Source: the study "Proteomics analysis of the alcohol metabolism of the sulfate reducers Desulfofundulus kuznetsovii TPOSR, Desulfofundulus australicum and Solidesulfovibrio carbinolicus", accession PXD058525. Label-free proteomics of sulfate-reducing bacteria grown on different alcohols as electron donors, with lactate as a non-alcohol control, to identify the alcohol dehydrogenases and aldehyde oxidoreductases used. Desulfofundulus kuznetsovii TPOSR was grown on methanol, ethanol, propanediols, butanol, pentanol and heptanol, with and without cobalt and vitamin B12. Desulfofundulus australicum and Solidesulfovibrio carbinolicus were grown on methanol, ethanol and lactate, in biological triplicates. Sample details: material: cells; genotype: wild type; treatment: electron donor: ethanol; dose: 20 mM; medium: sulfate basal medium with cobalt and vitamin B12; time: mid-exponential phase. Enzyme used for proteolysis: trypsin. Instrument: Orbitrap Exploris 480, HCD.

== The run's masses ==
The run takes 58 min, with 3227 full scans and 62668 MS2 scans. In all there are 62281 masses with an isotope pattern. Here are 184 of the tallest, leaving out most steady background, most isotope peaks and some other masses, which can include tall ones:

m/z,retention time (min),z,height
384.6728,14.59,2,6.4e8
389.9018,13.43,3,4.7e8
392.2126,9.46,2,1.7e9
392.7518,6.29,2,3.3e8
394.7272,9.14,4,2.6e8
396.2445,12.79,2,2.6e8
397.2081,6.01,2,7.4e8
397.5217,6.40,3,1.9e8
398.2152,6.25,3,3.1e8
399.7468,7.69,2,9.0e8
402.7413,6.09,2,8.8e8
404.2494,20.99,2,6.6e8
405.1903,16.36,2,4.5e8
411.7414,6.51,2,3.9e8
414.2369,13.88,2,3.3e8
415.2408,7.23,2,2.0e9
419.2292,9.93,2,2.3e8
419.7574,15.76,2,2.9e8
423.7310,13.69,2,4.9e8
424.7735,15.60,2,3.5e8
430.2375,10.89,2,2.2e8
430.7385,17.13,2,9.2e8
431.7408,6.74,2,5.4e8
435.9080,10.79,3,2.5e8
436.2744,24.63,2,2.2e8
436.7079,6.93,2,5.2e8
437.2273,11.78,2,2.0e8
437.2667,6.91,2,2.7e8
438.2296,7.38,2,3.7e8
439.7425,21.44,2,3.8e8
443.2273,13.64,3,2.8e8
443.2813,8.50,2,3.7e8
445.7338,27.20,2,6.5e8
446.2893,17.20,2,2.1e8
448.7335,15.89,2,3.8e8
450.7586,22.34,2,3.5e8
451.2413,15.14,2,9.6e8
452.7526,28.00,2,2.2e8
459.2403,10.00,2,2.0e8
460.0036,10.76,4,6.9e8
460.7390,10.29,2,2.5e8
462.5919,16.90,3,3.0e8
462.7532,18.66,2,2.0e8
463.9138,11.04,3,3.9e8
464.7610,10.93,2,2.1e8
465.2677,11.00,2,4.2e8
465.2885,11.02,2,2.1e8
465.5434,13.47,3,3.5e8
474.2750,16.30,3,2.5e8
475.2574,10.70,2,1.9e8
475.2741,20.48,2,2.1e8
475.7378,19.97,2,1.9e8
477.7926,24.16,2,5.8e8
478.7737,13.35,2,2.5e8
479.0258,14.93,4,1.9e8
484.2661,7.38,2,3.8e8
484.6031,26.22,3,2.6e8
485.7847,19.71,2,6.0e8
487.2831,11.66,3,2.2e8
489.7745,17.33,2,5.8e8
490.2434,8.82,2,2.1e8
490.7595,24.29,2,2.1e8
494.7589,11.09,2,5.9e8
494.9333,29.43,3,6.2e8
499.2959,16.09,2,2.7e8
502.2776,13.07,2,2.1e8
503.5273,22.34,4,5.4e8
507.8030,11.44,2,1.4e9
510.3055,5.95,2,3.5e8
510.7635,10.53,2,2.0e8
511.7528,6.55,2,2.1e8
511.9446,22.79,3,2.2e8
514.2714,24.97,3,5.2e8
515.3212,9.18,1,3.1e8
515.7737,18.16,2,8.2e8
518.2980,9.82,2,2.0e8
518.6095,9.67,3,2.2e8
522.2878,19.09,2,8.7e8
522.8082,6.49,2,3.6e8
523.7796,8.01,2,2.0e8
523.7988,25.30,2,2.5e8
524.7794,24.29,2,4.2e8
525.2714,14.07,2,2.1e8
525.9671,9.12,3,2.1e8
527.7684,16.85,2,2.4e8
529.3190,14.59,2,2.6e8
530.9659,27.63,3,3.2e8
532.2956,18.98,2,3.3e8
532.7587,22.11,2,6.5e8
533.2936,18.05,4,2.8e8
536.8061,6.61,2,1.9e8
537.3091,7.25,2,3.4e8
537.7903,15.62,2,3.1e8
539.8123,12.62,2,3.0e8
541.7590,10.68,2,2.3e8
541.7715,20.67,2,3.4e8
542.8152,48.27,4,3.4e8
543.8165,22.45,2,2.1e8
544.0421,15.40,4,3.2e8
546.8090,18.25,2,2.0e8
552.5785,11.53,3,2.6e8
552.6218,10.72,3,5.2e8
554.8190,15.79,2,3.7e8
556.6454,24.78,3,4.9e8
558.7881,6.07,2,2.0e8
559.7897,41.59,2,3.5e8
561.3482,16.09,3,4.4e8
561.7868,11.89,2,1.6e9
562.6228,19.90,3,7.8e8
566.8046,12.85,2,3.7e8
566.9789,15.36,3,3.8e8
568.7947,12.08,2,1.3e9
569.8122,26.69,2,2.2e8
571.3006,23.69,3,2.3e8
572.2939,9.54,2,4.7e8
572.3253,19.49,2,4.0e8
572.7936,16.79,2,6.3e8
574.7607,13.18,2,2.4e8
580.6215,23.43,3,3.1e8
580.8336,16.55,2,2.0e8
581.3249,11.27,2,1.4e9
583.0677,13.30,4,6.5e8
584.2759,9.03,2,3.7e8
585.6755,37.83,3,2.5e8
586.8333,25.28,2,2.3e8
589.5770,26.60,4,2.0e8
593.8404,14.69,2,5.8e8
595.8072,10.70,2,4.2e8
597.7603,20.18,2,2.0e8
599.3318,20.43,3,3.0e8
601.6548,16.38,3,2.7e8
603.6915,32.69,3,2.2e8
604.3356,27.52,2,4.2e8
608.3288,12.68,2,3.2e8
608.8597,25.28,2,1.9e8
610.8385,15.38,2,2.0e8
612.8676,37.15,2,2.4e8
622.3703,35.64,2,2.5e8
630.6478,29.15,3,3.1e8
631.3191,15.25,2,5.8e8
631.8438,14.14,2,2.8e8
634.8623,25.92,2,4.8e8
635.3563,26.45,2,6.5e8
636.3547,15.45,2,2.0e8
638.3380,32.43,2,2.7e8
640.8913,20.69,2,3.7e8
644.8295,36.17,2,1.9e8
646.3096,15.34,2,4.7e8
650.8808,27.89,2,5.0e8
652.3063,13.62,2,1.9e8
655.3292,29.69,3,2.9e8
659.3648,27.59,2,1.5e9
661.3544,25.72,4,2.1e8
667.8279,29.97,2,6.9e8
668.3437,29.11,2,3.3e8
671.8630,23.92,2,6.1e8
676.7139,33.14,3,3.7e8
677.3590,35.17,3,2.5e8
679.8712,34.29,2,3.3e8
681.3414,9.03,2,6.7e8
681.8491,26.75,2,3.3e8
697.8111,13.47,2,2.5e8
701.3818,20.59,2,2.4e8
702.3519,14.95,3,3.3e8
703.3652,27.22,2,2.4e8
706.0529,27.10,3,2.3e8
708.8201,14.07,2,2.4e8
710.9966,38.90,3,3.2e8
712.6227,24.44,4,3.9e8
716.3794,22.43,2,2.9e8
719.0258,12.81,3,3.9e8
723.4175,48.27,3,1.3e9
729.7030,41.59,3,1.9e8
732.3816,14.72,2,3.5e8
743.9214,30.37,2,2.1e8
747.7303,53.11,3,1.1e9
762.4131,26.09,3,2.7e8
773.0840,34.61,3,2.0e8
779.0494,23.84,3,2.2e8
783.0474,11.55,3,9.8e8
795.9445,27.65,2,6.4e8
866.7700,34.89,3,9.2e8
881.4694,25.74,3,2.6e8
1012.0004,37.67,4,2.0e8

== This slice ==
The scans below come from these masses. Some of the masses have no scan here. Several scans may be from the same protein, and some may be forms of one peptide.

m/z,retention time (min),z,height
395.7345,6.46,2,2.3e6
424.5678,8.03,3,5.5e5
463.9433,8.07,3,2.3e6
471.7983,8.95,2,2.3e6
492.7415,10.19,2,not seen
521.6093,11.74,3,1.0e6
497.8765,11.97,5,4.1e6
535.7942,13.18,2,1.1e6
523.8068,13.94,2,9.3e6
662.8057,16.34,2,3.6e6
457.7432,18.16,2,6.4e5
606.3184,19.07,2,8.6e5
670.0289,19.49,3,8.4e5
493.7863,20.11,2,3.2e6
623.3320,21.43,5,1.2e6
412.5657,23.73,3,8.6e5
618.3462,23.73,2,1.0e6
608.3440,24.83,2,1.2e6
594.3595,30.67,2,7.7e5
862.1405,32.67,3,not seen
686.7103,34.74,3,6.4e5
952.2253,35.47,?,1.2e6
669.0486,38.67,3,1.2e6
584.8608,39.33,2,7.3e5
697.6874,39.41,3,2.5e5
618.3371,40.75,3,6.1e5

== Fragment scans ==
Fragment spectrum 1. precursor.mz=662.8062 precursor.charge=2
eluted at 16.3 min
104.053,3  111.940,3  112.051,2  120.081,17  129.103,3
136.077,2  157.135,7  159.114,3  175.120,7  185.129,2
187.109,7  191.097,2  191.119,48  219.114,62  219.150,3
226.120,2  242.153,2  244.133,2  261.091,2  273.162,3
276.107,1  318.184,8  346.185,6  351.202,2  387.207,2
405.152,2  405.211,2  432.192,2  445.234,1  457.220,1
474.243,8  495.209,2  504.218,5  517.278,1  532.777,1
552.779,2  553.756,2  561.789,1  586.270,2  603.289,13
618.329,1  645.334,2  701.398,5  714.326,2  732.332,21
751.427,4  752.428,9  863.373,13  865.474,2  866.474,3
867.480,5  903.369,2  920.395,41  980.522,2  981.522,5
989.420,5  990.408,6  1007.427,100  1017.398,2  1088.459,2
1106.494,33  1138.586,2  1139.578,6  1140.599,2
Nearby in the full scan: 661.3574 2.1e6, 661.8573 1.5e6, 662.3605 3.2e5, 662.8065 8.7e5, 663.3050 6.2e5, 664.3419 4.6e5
Peptide: AFVSGMEEQGNR
Posterior probability: 99%
Protein: Two-component system response regulator (C3Y92_00655, A0A4P6HFV8, Solidesulfovibrio carbinolicus)
Explained peaks: 1007.427 = y9, 219.114 = b2, 191.119 = a2, 920.395 = y8, 1106.494 = y10, 732.332 = y6, 120.081 = immonium F, 863.373 = y7, 603.289 = y5, 318.184 = b3, 474.243 = y4, 187.109 = int(VS), 175.120 = y1, 346.185 = y3, 990.408 = y9-NH3, 989.420 = y9-H2O, 504.218 = y9^2, 159.114 = int(VS-CO), 104.053 = immonium M, 903.369 = y8-NH3, 226.120 = int(VSG-H2O), 553.756 = y10^2, 432.192 = y7^2, 714.326 = y6-H2O, 495.209 = y9-H2O^2, 261.091 = int(ME), 387.207 = b4-H2O, 244.133 = int(VSG), 457.220 = y4-NH3

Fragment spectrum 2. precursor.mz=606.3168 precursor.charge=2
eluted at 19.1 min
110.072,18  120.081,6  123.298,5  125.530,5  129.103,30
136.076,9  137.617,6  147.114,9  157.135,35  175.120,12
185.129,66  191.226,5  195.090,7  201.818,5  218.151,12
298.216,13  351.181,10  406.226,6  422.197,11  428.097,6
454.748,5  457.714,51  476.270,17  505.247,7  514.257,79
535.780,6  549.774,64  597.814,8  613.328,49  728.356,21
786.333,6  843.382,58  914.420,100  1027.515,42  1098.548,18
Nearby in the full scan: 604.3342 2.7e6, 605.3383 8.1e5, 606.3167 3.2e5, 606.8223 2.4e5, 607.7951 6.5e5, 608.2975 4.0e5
Peptide: IAIADDHGLMR
Posterior probability: 99%
Protein: DNA-binding response regulator (C3Y92_11315, A0A4P6HKT6, Solidesulfovibrio carbinolicus)
Explained peaks: 914.420 = y8, 514.257 = y9^2, 185.129 = b2, 549.774 = y10^2, 843.382 = y7, 457.714 = y8^2, 613.328 = y5, 1027.515 = y9, 157.135 = a2, 728.356 = y6, 110.072 = immonium H, 1098.548 = y10, 476.270 = y4, 298.216 = b3, 175.120 = y1, 422.197 = y7^2, 195.090 = int(HG), 505.247 = y9-H2O^2

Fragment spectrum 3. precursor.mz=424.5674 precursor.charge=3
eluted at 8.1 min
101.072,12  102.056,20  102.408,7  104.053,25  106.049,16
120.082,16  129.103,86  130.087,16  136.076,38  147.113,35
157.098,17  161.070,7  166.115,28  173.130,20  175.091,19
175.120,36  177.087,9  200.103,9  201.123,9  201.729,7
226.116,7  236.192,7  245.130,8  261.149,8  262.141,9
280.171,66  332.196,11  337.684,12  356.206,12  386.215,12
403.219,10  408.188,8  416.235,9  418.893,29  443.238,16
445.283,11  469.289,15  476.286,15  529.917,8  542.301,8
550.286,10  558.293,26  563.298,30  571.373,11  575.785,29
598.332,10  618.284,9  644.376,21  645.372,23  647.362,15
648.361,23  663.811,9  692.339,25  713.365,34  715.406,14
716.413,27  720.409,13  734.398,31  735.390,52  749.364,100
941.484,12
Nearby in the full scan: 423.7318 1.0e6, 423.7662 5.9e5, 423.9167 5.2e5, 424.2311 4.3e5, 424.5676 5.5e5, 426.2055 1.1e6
Peptide: RQALEDVERR
Posterior probability: 99%
Protein: Fis family transcriptional regulator (C3Y92_19545, A0A4V0YRC4, Solidesulfovibrio carbinolicus)
Explained peaks: 280.171 = y4^2, 175.120 = y1, 713.365 = b6, 418.893 = precursor-NH3^3, 166.115 = y2^2, 558.293 = y9^2, 102.056 = immonium E, 443.238 = y3-NH3, 469.289 = b4, 356.206 = b3, 337.684 = y5^2, 101.072 = immonium Q, 941.484 = b8, 598.332 = b5, 542.301 = y4-NH3

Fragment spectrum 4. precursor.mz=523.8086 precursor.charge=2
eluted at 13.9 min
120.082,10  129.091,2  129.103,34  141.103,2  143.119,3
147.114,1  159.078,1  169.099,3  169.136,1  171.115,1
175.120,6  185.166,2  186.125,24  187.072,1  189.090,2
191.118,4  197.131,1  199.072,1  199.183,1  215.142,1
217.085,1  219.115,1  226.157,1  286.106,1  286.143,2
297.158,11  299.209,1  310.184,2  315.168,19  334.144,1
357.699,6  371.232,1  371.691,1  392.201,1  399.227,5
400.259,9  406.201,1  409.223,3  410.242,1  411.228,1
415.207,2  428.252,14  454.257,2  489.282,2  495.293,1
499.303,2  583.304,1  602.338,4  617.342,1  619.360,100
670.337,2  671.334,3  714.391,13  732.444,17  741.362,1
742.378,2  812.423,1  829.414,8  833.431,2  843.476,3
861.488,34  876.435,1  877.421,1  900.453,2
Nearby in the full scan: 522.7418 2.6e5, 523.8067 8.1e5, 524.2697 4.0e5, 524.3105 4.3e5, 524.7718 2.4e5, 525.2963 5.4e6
Peptide: GKEIPIAYR
Posterior probability: 99%
Protein: Toluene tolerance protein (C3Y92_11065, A0A4P6HKH8, Solidesulfovibrio carbinolicus)
Explained peaks: 619.360 = y5, 861.488 = y7, 186.125 = b2, 315.168 = b3, 732.444 = y6, 428.252 = b4, 297.158 = b3-H2O, 400.259 = a4, 175.120 = y1, 602.338 = y5-NH3, 169.099 = b2-NH3, 843.476 = y7-H2O, 409.223 = y3, 310.184 = y5^2, 410.242 = b4-H2O, 495.293 = y8^2, 411.228 = b4-NH3, 371.232 = int(KEI)

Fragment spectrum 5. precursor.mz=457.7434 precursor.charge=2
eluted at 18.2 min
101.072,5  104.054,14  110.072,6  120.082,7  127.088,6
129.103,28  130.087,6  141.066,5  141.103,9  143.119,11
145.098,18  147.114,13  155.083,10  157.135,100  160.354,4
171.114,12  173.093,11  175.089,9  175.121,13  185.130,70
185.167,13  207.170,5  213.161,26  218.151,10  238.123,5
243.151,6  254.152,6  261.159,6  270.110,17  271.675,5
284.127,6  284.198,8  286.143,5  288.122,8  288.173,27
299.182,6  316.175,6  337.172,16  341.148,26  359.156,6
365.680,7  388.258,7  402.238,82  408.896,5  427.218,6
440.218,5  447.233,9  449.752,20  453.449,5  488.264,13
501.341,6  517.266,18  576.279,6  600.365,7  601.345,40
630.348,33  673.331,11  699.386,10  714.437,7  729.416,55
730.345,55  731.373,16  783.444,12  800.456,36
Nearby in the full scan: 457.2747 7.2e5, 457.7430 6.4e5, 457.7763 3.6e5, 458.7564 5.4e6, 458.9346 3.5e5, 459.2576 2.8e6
Peptide: ALGPEWNK
Posterior probability: 99%
Protein: Toluene tolerance protein (C3Y92_11065, A0A4P6HKH8, Solidesulfovibrio carbinolicus)
Explained peaks: 157.135 = a2, 185.130 = b2, 730.345 = y6, 129.103 = y1-H2O, 337.172 = y5^2, 147.114 = y1, 673.331 = y5, 447.233 = y3, 365.680 = y6^2, 284.127 = int(GPE), 261.159 = y2, 130.087 = y1-NH3, 576.279 = y4
Further peaks fit a co-eluting peptide: LAVLDPSAK, charge 2, m/z 457.27; its peaks: 218.151 = y2, 284.198 = b3, 402.238 = y4, 517.266 = y5, 630.348 = y6, 729.416 = y7, 800.456 = y8

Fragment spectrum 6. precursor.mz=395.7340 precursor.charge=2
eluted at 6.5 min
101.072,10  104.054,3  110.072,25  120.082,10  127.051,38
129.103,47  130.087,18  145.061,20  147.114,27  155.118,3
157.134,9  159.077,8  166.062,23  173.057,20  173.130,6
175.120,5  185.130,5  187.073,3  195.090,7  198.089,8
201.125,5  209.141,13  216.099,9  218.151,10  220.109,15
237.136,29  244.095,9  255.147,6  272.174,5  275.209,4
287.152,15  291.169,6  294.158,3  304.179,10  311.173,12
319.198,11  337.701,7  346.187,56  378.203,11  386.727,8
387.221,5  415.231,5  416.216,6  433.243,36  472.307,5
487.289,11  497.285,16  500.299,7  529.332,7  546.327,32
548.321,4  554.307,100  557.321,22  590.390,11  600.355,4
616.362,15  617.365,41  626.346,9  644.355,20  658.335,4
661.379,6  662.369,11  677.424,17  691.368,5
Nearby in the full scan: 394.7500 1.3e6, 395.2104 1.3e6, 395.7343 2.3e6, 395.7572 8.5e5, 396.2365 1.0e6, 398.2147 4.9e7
Peptide: FRPVGSK
Posterior probability: 85%
Protein: Fis family transcriptional regulator (C3Y92_19545, A0A4V0YRC4, Solidesulfovibrio carbinolicus)
Explained peaks: 129.103 = y1-H2O, 147.114 = y1, 557.321 = b5, 644.355 = b6, 130.087 = y1-NH3, 616.362 = a6, 287.152 = b2-NH3, 487.289 = y5, 304.179 = b2, 120.082 = immonium F, 626.346 = b6-H2O, 386.727 = precursor-H2O^2, 500.299 = b4, 291.169 = y3, 472.307 = a4, 387.221 = precursor-NH3^2
Further peaks fit a co-eluting peptide: GDALNTAK, charge 2, m/z 395.21; its peaks: 173.057 = b2, 218.151 = y2, 244.095 = b3, 319.198 = y3, 433.243 = y4, 546.327 = y5, 617.365 = y6

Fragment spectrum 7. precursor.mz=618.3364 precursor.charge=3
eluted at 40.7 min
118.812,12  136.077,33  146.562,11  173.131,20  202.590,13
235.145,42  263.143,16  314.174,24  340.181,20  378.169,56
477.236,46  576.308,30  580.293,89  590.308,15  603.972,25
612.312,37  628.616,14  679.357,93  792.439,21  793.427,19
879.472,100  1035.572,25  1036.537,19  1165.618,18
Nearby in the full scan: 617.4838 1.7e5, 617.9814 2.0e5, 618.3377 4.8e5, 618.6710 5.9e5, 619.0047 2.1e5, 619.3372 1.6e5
Peptide: VYDVVIEGVSLVQNYR
Posterior probability: 99%
Protein: Toluene tolerance protein (C3Y92_11065, A0A4P6HKH8, Solidesulfovibrio carbinolicus)
Explained peaks: 879.472 = y7, 679.357 = y5, 580.293 = y4, 378.169 = b3, 477.236 = b4, 235.145 = a2, 136.077 = immonium Y, 576.308 = b5, 1035.572 = y9, 314.174 = int(DVV), 792.439 = y6, 340.181 = y5^2, 263.143 = b2

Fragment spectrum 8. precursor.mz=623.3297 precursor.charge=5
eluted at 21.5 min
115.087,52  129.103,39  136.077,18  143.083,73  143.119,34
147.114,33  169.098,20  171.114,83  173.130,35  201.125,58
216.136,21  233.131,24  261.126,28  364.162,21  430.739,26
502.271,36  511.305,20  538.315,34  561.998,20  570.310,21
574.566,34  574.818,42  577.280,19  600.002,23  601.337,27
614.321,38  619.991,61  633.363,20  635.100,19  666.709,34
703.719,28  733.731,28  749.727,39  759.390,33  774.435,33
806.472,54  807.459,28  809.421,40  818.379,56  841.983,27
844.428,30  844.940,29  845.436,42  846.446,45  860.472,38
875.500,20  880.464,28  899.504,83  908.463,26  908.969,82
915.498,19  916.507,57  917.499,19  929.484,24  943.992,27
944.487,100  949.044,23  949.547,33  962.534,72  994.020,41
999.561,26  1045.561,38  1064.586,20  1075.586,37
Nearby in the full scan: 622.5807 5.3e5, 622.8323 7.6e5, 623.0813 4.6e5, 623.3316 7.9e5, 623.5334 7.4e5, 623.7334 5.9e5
Peptide: unknown

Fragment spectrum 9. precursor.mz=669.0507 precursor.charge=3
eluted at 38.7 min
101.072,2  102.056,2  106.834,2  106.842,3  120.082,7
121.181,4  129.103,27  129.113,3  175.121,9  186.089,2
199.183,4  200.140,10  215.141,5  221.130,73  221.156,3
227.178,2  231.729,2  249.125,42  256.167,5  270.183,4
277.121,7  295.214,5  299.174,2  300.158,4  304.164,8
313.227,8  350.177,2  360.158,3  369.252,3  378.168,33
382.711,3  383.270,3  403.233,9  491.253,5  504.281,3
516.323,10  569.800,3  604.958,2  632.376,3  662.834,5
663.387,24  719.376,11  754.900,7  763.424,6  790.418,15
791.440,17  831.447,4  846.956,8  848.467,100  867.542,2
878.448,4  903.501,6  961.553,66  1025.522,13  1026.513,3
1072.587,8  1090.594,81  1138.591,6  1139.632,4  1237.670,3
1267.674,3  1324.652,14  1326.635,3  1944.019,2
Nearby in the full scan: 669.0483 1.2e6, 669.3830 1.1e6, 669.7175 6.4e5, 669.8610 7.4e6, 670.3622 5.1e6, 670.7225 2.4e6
Peptide: AKLIAAIGEIFDMKELSR
Posterior probability: 99%
Protein: Toluene tolerance protein (C3Y92_11065, A0A4P6HKH8, Solidesulfovibrio carbinolicus)
Explained peaks: 790.418 = y14^2, 1324.652 = y11, 1025.522 = y8, 719.376 = y12^2, 200.140 = b2, 175.121 = y1, 313.227 = b3, 846.956 = y15^2, 754.900 = y13^2, 120.082 = immonium F, 1138.591 = y9, 903.501 = y16^2, 763.424 = y6, 662.834 = y11^2, 295.214 = b3-H2O, 878.448 = y7, 569.800 = y9^2, 504.281 = y4, 129.113 = immonium R, 632.376 = y5, 102.056 = immonium E, 867.542 = b9
Further peaks fit a co-eluting peptide: TFELGQFLVER, charge 2, m/z 669.86; its peaks: 249.125 = b2, 304.164 = y2, 378.168 = b3, 403.233 = y3, 491.253 = b4, 663.387 = y5, 848.467 = y7, 961.553 = y8, 1090.594 = y9, 1237.670 = y10

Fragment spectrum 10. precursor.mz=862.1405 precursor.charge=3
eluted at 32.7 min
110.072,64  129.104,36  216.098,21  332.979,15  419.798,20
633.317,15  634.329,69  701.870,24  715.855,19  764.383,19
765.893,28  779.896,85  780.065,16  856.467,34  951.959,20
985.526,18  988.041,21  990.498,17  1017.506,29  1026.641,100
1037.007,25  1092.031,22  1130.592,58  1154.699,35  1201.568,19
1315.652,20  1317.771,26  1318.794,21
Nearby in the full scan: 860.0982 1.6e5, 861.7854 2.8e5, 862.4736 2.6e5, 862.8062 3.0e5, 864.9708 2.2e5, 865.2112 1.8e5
Peptide: EGLARDEFVLHYQPILDLATKR
Posterior probability: 60%
Protein: Two-component system response regulator (C3Y92_00655, A0A4P6HFV8, Solidesulfovibrio carbinolicus), if the peptide is right
Explained peaks: 1026.641 = y9, 779.896 = b13^2, 634.329 = b11^2, 110.072 = immonium H, 1130.592 = b10, 1154.699 = y10, 856.467 = precursor-NH3^3, 1017.506 = b9, 1317.771 = y11, 715.855 = b12^2, 990.498 = b17-NH3^2

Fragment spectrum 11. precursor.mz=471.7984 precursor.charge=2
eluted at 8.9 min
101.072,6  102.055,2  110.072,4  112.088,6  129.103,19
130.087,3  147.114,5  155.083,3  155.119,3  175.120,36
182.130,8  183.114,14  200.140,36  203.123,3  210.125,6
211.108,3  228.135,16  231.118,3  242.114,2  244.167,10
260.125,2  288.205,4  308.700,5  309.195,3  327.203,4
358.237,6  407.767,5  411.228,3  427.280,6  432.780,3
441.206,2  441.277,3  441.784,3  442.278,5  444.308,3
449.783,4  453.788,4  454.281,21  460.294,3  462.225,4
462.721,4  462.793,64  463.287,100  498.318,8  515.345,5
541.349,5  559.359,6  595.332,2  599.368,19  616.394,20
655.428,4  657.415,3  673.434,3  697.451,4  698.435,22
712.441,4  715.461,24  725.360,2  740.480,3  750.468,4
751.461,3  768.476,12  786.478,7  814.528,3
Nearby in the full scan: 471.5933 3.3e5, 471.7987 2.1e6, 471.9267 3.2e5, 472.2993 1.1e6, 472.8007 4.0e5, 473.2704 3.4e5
Peptide: QVVTALRR
Posterior probability: 99%
Protein: Two-component system response regulator (C3Y92_00655, A0A4P6HFV8, Solidesulfovibrio carbinolicus)
Explained peaks: 463.287 = precursor-NH3^2, 462.793 = precursor-H2O^2, 175.120 = y1, 200.140 = a2, 715.461 = y6, 698.435 = y6-NH3, 616.394 = y5, 599.368 = y5-NH3, 228.135 = b2, 768.476 = b7, 498.318 = y4-NH3, 210.125 = b2-H2O, 358.237 = y6^2, 112.088 = immonium R-NH3, 101.072 = a1, 427.280 = y3-NH3, 407.767 = y7^2, 308.700 = y5^2, 515.345 = y4, 442.278 = int(TALR), 750.468 = b7-H2O, 697.451 = y6-H2O, 327.203 = b3, 211.108 = b2-NH3, 751.461 = b7-NH3, 411.228 = b4-NH3, 444.308 = y3, 309.195 = b3-H2O, 814.528 = y7, 740.480 = a7

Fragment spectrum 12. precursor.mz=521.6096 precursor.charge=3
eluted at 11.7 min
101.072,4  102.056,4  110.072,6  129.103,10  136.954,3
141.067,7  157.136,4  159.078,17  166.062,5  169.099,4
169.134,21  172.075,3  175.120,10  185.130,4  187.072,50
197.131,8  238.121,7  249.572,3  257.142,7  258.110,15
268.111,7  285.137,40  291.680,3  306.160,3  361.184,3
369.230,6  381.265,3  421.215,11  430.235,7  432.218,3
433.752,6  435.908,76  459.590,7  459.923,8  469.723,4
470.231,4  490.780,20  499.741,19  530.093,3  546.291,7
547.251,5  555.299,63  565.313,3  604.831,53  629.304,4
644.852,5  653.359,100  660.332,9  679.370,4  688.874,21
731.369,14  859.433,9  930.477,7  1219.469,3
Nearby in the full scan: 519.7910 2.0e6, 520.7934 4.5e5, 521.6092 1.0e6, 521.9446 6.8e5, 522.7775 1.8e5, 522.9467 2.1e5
Peptide: GEAPVENGLNGRPPR
Posterior probability: 99%
Protein: Two-component system response regulator (C3Y92_00655, A0A4P6HFV8, Solidesulfovibrio carbinolicus)
Explained peaks: 653.359 = y12^2, 435.908 = y12^3, 555.299 = y10^2, 604.831 = y11^2, 187.072 = b2, 688.874 = y13^2, 169.134 = int(PV-CO), 490.780 = y9^2, 159.078 = a2, 258.110 = b3, 175.120 = y1, 459.923 = y13^3 13C, 197.131 = int(PV), 459.590 = y13^3, 546.291 = y10-H2O^2, 433.752 = y8^2, 369.230 = y3, 644.852 = y12-NH3^2, 169.099 = int(AP), 102.056 = immonium E, 679.370 = y6-NH3, 291.680 = y5^2, 172.075 = int(NG)

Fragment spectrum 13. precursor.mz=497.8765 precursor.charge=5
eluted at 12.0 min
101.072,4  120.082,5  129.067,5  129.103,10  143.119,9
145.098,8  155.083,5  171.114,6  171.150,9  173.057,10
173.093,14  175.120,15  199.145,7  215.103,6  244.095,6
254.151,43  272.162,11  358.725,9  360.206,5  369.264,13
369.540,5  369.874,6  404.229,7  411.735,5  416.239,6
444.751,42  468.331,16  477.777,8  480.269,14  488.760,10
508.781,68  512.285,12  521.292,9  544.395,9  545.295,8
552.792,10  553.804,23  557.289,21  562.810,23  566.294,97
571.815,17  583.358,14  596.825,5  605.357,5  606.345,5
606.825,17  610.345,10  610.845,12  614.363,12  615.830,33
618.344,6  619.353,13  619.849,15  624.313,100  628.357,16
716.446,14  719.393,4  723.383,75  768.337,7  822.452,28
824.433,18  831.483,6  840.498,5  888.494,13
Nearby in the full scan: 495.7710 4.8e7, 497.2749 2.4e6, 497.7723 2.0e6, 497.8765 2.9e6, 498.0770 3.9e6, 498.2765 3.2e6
Peptide: no peptide assigned

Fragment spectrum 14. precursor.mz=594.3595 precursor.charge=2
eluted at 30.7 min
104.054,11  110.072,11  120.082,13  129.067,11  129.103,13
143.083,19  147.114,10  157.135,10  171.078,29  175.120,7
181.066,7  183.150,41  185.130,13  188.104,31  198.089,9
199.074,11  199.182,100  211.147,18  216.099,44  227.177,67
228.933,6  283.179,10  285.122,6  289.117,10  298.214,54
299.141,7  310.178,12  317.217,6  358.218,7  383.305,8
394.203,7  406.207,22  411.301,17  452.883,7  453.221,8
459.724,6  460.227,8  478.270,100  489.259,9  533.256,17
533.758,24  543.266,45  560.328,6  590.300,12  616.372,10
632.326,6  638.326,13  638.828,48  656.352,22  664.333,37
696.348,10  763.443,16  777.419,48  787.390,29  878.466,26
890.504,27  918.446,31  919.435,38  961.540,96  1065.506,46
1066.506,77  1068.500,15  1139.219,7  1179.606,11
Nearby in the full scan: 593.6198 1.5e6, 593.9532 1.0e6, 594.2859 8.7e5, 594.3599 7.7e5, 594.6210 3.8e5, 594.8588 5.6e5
Peptide: IIALLADPAYK
Posterior probability: 99%
Protein: Toluene tolerance protein (C3Y92_11065, A0A4P6HKH8, Solidesulfovibrio carbinolicus)
Explained peaks: 478.270 = y4, 199.182 = a2, 961.540 = y9, 227.177 = b2, 298.214 = b3, 777.419 = y7, 664.333 = y6, 890.504 = y8, 411.301 = b4, 129.103 = y1-H2O, 310.178 = y2, 147.114 = y1, 383.305 = a4
Further peaks fit a co-eluting peptide: NTSSNPIFMMIHSGSR, charge 3, m/z 593.62; its peaks: 175.120 = y1, 216.099 = b2, 406.207 = y4, 543.266 = y5, 656.352 = y6, 787.390 = y7, 1065.506 = y9

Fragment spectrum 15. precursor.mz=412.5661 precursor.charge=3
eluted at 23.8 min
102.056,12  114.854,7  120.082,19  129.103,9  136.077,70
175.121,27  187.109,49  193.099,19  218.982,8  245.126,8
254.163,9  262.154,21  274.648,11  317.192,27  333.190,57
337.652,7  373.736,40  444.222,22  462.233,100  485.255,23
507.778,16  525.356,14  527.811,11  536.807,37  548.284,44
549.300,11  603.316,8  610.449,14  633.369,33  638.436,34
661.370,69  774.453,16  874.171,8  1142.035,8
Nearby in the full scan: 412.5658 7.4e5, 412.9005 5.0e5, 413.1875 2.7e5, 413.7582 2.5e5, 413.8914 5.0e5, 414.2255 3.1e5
Peptide: YLRDLLEASR
Posterior probability: 99%
Protein: Fis family transcriptional regulator (C3Y92_19545, A0A4V0YRC4, Solidesulfovibrio carbinolicus)
Explained peaks: 462.233 = y4, 136.077 = immonium Y, 661.370 = b5, 333.190 = y3, 548.284 = b4, 536.807 = y9^2, 175.121 = y1, 444.222 = y4-H2O, 262.154 = y2, 774.453 = b6, 102.056 = immonium E, 527.811 = y9-H2O^2, 274.648 = b4^2, 245.126 = y2-NH3

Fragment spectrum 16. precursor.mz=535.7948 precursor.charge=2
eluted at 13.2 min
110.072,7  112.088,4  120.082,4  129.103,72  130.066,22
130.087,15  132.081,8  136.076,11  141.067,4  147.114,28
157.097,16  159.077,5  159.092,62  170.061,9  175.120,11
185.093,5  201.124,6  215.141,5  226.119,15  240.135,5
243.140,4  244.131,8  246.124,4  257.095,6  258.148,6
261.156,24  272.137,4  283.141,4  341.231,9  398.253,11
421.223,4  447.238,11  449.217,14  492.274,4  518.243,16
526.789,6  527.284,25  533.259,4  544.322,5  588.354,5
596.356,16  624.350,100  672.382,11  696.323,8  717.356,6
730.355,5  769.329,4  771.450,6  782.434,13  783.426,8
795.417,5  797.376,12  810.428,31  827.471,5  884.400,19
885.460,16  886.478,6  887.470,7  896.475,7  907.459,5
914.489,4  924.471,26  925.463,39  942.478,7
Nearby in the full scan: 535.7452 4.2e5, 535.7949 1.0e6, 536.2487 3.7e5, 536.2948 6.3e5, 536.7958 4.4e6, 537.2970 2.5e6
Compared with scan 5, this peptide measures about 156.10 Da heavier. Recurring here: scan 5's y1, y2, y3 and y6. Shifted by that mass: that scan's b2 to 341.231 (b3 here).
Peptide: RALGPEWNK
Posterior probability: 99%
Protein: Toluene tolerance protein (C3Y92_11065, A0A4P6HKH8, Solidesulfovibrio carbinolicus)
Explained peaks: 624.350 = b6, 129.103 = y1-H2O, 159.092 = immonium W, 810.428 = b7, 147.114 = y1, 924.471 = b8, 527.284 = precursor-NH3^2, 261.156 = y2, 596.356 = a6, 130.087 = y1-NH3, 782.434 = a7, 447.238 = y3, 398.253 = b4, 341.231 = b3, 244.131 = y2-NH3, 896.475 = y8-H2O, 526.789 = precursor-H2O^2, 730.355 = y6, 112.088 = immonium R-NH3

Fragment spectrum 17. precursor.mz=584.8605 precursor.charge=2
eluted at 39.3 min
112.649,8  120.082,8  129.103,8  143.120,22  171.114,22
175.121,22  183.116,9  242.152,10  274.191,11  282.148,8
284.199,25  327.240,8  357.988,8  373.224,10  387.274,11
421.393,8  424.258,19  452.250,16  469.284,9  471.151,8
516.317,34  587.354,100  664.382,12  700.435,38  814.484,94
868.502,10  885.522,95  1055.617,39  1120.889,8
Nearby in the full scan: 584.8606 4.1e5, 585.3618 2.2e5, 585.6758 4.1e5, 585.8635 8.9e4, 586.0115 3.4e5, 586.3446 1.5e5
Peptide: LGLANLAELVR
Posterior probability: 99%
Protein: DNA-binding response regulator (C3Y92_11315, A0A4P6HKT6, Solidesulfovibrio carbinolicus)
Explained peaks: 587.354 = y5, 885.522 = y8, 814.484 = y7, 1055.617 = y10, 700.435 = y6, 516.317 = y4, 284.199 = b3, 143.120 = a2, 175.121 = y1, 171.114 = b2, 452.250 = b5-NH3, 387.274 = y3, 274.191 = y2, 242.152 = int(GLA), 868.502 = y8-NH3, 469.284 = b5

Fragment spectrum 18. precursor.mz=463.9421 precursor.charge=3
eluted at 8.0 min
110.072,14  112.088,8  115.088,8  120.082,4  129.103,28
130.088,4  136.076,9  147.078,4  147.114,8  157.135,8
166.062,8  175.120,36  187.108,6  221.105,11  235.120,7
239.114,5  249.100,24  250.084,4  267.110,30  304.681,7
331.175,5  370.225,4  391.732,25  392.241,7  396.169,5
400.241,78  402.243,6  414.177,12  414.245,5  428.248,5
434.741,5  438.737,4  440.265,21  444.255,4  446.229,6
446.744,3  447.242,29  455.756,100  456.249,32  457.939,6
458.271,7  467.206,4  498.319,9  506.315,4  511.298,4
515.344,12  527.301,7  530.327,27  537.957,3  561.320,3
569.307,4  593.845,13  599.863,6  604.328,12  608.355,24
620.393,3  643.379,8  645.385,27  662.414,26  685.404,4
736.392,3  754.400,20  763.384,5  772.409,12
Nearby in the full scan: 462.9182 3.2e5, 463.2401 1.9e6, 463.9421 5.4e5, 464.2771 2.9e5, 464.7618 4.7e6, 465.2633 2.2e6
Peptide: not identified

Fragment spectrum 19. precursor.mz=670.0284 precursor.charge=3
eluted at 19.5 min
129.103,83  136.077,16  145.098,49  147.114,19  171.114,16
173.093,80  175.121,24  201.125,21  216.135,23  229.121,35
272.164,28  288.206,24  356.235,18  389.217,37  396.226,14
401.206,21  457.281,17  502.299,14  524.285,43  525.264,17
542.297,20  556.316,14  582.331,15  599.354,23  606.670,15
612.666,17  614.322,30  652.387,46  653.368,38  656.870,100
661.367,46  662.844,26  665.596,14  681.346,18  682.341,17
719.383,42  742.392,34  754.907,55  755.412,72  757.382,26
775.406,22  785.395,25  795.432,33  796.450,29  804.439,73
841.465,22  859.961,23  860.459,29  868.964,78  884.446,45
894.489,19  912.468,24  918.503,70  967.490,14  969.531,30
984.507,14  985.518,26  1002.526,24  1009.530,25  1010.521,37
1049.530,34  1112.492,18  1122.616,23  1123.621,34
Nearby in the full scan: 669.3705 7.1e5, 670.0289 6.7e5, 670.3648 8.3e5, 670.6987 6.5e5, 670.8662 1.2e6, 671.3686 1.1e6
Peptide: TAVEVALFKHHTEQELR
Posterior probability: 99%
Protein: Two-component system response regulator (C3Y92_00655, A0A4P6HFV8, Solidesulfovibrio carbinolicus)
Explained peaks: 173.093 = b2, 868.964 = y14^2, 804.439 = y13^2, 755.412 = y12^2 13C, 918.503 = y15^2, 754.907 = y12^2, 145.098 = a2, 719.383 = y11^2, 1049.530 = y8, 795.432 = y13-H2O^2, 860.459 = y14-NH3^2, 272.164 = b3, 757.382 = y6-H2O, 662.844 = y10^2, 912.468 = y7, 288.206 = y2, 175.121 = y1, 859.961 = y14-H2O^2, 775.406 = y6, 401.206 = b4, 612.666 = y15^3, 525.264 = y8^2

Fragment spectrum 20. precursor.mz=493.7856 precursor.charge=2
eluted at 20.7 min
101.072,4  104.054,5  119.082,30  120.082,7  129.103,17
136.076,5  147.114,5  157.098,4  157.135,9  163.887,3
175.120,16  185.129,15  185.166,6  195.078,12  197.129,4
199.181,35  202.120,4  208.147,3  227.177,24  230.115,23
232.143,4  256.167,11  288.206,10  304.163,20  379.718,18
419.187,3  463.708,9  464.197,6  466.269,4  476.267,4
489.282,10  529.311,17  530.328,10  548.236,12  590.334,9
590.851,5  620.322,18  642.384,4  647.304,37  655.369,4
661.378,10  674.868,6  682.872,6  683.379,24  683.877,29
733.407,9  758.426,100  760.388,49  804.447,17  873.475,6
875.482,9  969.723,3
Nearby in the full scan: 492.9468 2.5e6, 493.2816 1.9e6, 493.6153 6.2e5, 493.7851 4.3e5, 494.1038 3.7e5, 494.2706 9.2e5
Peptide: LLIVEDER
Posterior probability: 90%
Protein: Two-component system response regulator (C3Y92_00655, A0A4P6HFV8, Solidesulfovibrio carbinolicus)
Explained peaks: 760.388 = y6, 647.304 = y5, 199.181 = a2, 227.177 = b2, 304.163 = y2, 175.120 = y1, 548.236 = y4, 873.475 = y7, 419.187 = y3

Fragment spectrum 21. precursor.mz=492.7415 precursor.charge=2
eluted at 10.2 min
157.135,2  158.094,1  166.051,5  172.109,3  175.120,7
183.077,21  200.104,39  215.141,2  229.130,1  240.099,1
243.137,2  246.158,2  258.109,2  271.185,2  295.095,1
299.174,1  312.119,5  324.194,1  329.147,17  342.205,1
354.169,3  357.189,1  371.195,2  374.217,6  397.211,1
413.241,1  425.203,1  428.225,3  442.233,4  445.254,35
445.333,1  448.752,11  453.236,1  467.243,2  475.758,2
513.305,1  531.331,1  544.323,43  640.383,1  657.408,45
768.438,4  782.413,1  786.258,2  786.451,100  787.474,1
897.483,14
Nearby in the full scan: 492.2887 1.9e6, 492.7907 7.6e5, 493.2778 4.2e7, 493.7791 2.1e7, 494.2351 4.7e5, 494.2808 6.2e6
Peptide: not identified
Some peaks fit a peptide that may have been co-isolated: AQELVAQAR, charge 2, m/z 493.28; its peaks: 175.120 = y1, 200.104 = b2, 246.158 = y2, 329.147 = b3, 374.217 = y3, 442.233 = b4, 445.254 = y4, 544.323 = y5, 657.408 = y6, 786.451 = y7

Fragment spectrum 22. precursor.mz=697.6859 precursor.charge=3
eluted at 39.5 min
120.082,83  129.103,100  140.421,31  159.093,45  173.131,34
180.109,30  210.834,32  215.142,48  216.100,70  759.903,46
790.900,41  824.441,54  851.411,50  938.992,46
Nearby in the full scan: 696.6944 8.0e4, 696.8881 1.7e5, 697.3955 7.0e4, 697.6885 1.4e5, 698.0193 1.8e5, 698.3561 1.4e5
Peptide: SQEDLASFFEISKDAIYK
Posterior probability: 60%
Protein: Phage repressor protein (C3Y92_07375, A0A4P6I045, Solidesulfovibrio carbinolicus), if the peptide is right
Explained peaks: 129.103 = y1-H2O, 120.082 = immonium F, 216.100 = b2, 824.441 = y7, 759.903 = y13^2

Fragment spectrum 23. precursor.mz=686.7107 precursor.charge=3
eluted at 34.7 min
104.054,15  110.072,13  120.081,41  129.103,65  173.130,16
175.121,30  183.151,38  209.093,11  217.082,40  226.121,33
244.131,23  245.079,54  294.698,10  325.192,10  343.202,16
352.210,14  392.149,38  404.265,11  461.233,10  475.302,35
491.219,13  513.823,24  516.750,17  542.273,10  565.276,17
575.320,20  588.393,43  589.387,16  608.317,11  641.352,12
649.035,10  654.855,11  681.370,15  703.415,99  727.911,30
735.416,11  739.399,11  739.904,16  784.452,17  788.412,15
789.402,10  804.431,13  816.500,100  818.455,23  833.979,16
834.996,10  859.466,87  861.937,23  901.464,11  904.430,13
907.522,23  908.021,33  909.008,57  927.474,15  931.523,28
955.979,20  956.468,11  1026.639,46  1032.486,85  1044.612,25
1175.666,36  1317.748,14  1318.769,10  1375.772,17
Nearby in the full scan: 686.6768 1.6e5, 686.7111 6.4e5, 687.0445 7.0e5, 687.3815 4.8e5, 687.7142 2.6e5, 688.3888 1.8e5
Peptide: DEFVLHYQPILDLATKR
Posterior probability: 99%
Protein: Two-component system response regulator (C3Y92_00655, A0A4P6HFV8, Solidesulfovibrio carbinolicus)
Explained peaks: 816.500 = y7, 703.415 = y6, 1032.486 = b8, 245.079 = b2, 1026.639 = y9, 588.393 = y5, 120.081 = immonium F, 217.082 = a2, 392.149 = b3, 475.302 = y4, 226.121 = int(QP), 908.021 = y15^2 13C, 175.121 = y1, 727.911 = y12^2, 513.823 = y9^2, 907.522 = y15^2, 565.276 = b9^2, 516.750 = b8^2, 784.452 = y13^2, 833.979 = y14^2, 343.202 = y6-H2O^2, 1317.748 = y11, 352.210 = y6^2, 491.219 = b4, 110.072 = immonium H, 904.430 = b7, 404.265 = y3, 542.273 = int(LHYQ), 294.698 = y5^2

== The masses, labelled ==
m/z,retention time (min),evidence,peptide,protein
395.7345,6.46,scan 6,FRPVGSK,Fis family transcriptional regulator (A0A4V0YRC4)
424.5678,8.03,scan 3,RQALEDVERR,Fis family transcriptional regulator (A0A4V0YRC4)
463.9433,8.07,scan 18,not assigned,-
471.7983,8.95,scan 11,QVVTALRR,Two-component system response regulator (A0A4P6HFV8)
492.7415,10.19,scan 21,not assigned,-
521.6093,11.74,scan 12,GEAPVENGLNGRPPR,Two-component system response regulator (A0A4P6HFV8)
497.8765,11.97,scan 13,not assigned,-
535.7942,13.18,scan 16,RALGPEWNK,Toluene tolerance protein (A0A4P6HKH8)
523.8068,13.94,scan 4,GKEIPIAYR,Toluene tolerance protein (A0A4P6HKH8)
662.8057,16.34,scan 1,AFVSGMEEQGNR,Two-component system response regulator (A0A4P6HFV8)
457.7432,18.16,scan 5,ALGPEWNK,Toluene tolerance protein (A0A4P6HKH8)
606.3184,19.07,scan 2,IAIADDHGLMR,DNA-binding response regulator (A0A4P6HKT6)
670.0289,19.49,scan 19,TAVEVALFKHHTEQELR,Two-component system response regulator (A0A4P6HFV8)
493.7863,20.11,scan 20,LLIVEDER,Two-component system response regulator (A0A4P6HFV8)
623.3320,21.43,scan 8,not assigned,-
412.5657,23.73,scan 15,YLRDLLEASR,Fis family transcriptional regulator (A0A4V0YRC4)
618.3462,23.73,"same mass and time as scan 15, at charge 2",YLRDLLEASR,Fis family transcriptional regulator (A0A4V0YRC4)
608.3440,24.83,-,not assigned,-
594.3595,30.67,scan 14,IIALLADPAYK,Toluene tolerance protein (A0A4P6HKH8)
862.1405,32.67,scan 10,EGLARDEFVLHYQPILDLATKR (uncertain),"Two-component system response regulator (A0A4P6HFV8), if the peptide is right"
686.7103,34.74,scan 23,DEFVLHYQPILDLATKR,Two-component system response regulator (A0A4P6HFV8)
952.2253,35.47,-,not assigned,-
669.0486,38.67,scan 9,AKLIAAIGEIFDMKELSR,Toluene tolerance protein (A0A4P6HKH8)
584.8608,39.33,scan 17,LGLANLAELVR,DNA-binding response regulator (A0A4P6HKT6)
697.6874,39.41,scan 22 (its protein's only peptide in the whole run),SQEDLASFFEISKDAIYK (uncertain),"Phage repressor protein (A0A4P6I045), if the peptide is right (rests on one peptide)"
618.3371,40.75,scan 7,VYDVVIEGVSLVQNYR,Toluene tolerance protein (A0A4P6HKH8)

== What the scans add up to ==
- Scans 1, 11, 12, 19, 20 and 23: 6 peptides of Two-component system response regulator (C3Y92_00655, A0A4P6HFV8, Solidesulfovibrio carbinolicus). These scans cover residues 12-34, 135-151, 467-483, 563-570 and 636-647 of its 713 residues. Scan 10 may belong here too.
- Scans 2 and 17: 2 peptides of DNA-binding response regulator (C3Y92_11315, A0A4P6HKT6, Solidesulfovibrio carbinolicus). These scans cover residues 8-18 and 201-211 of its 226 residues.
- Scans 3, 6 and 15: 3 peptides of Fis family transcriptional regulator (C3Y92_19545, A0A4V0YRC4, Solidesulfovibrio carbinolicus). These scans cover residues 258-264 and 420-439 of its 469 residues.
- Scans 4, 5, 7, 9, 14 and 16: 6 peptides of Toluene tolerance protein (C3Y92_11065, A0A4P6HKH8, Solidesulfovibrio carbinolicus). These scans cover residues 38-48, 58-84, 140-148 and 157-172 of its 196 residues.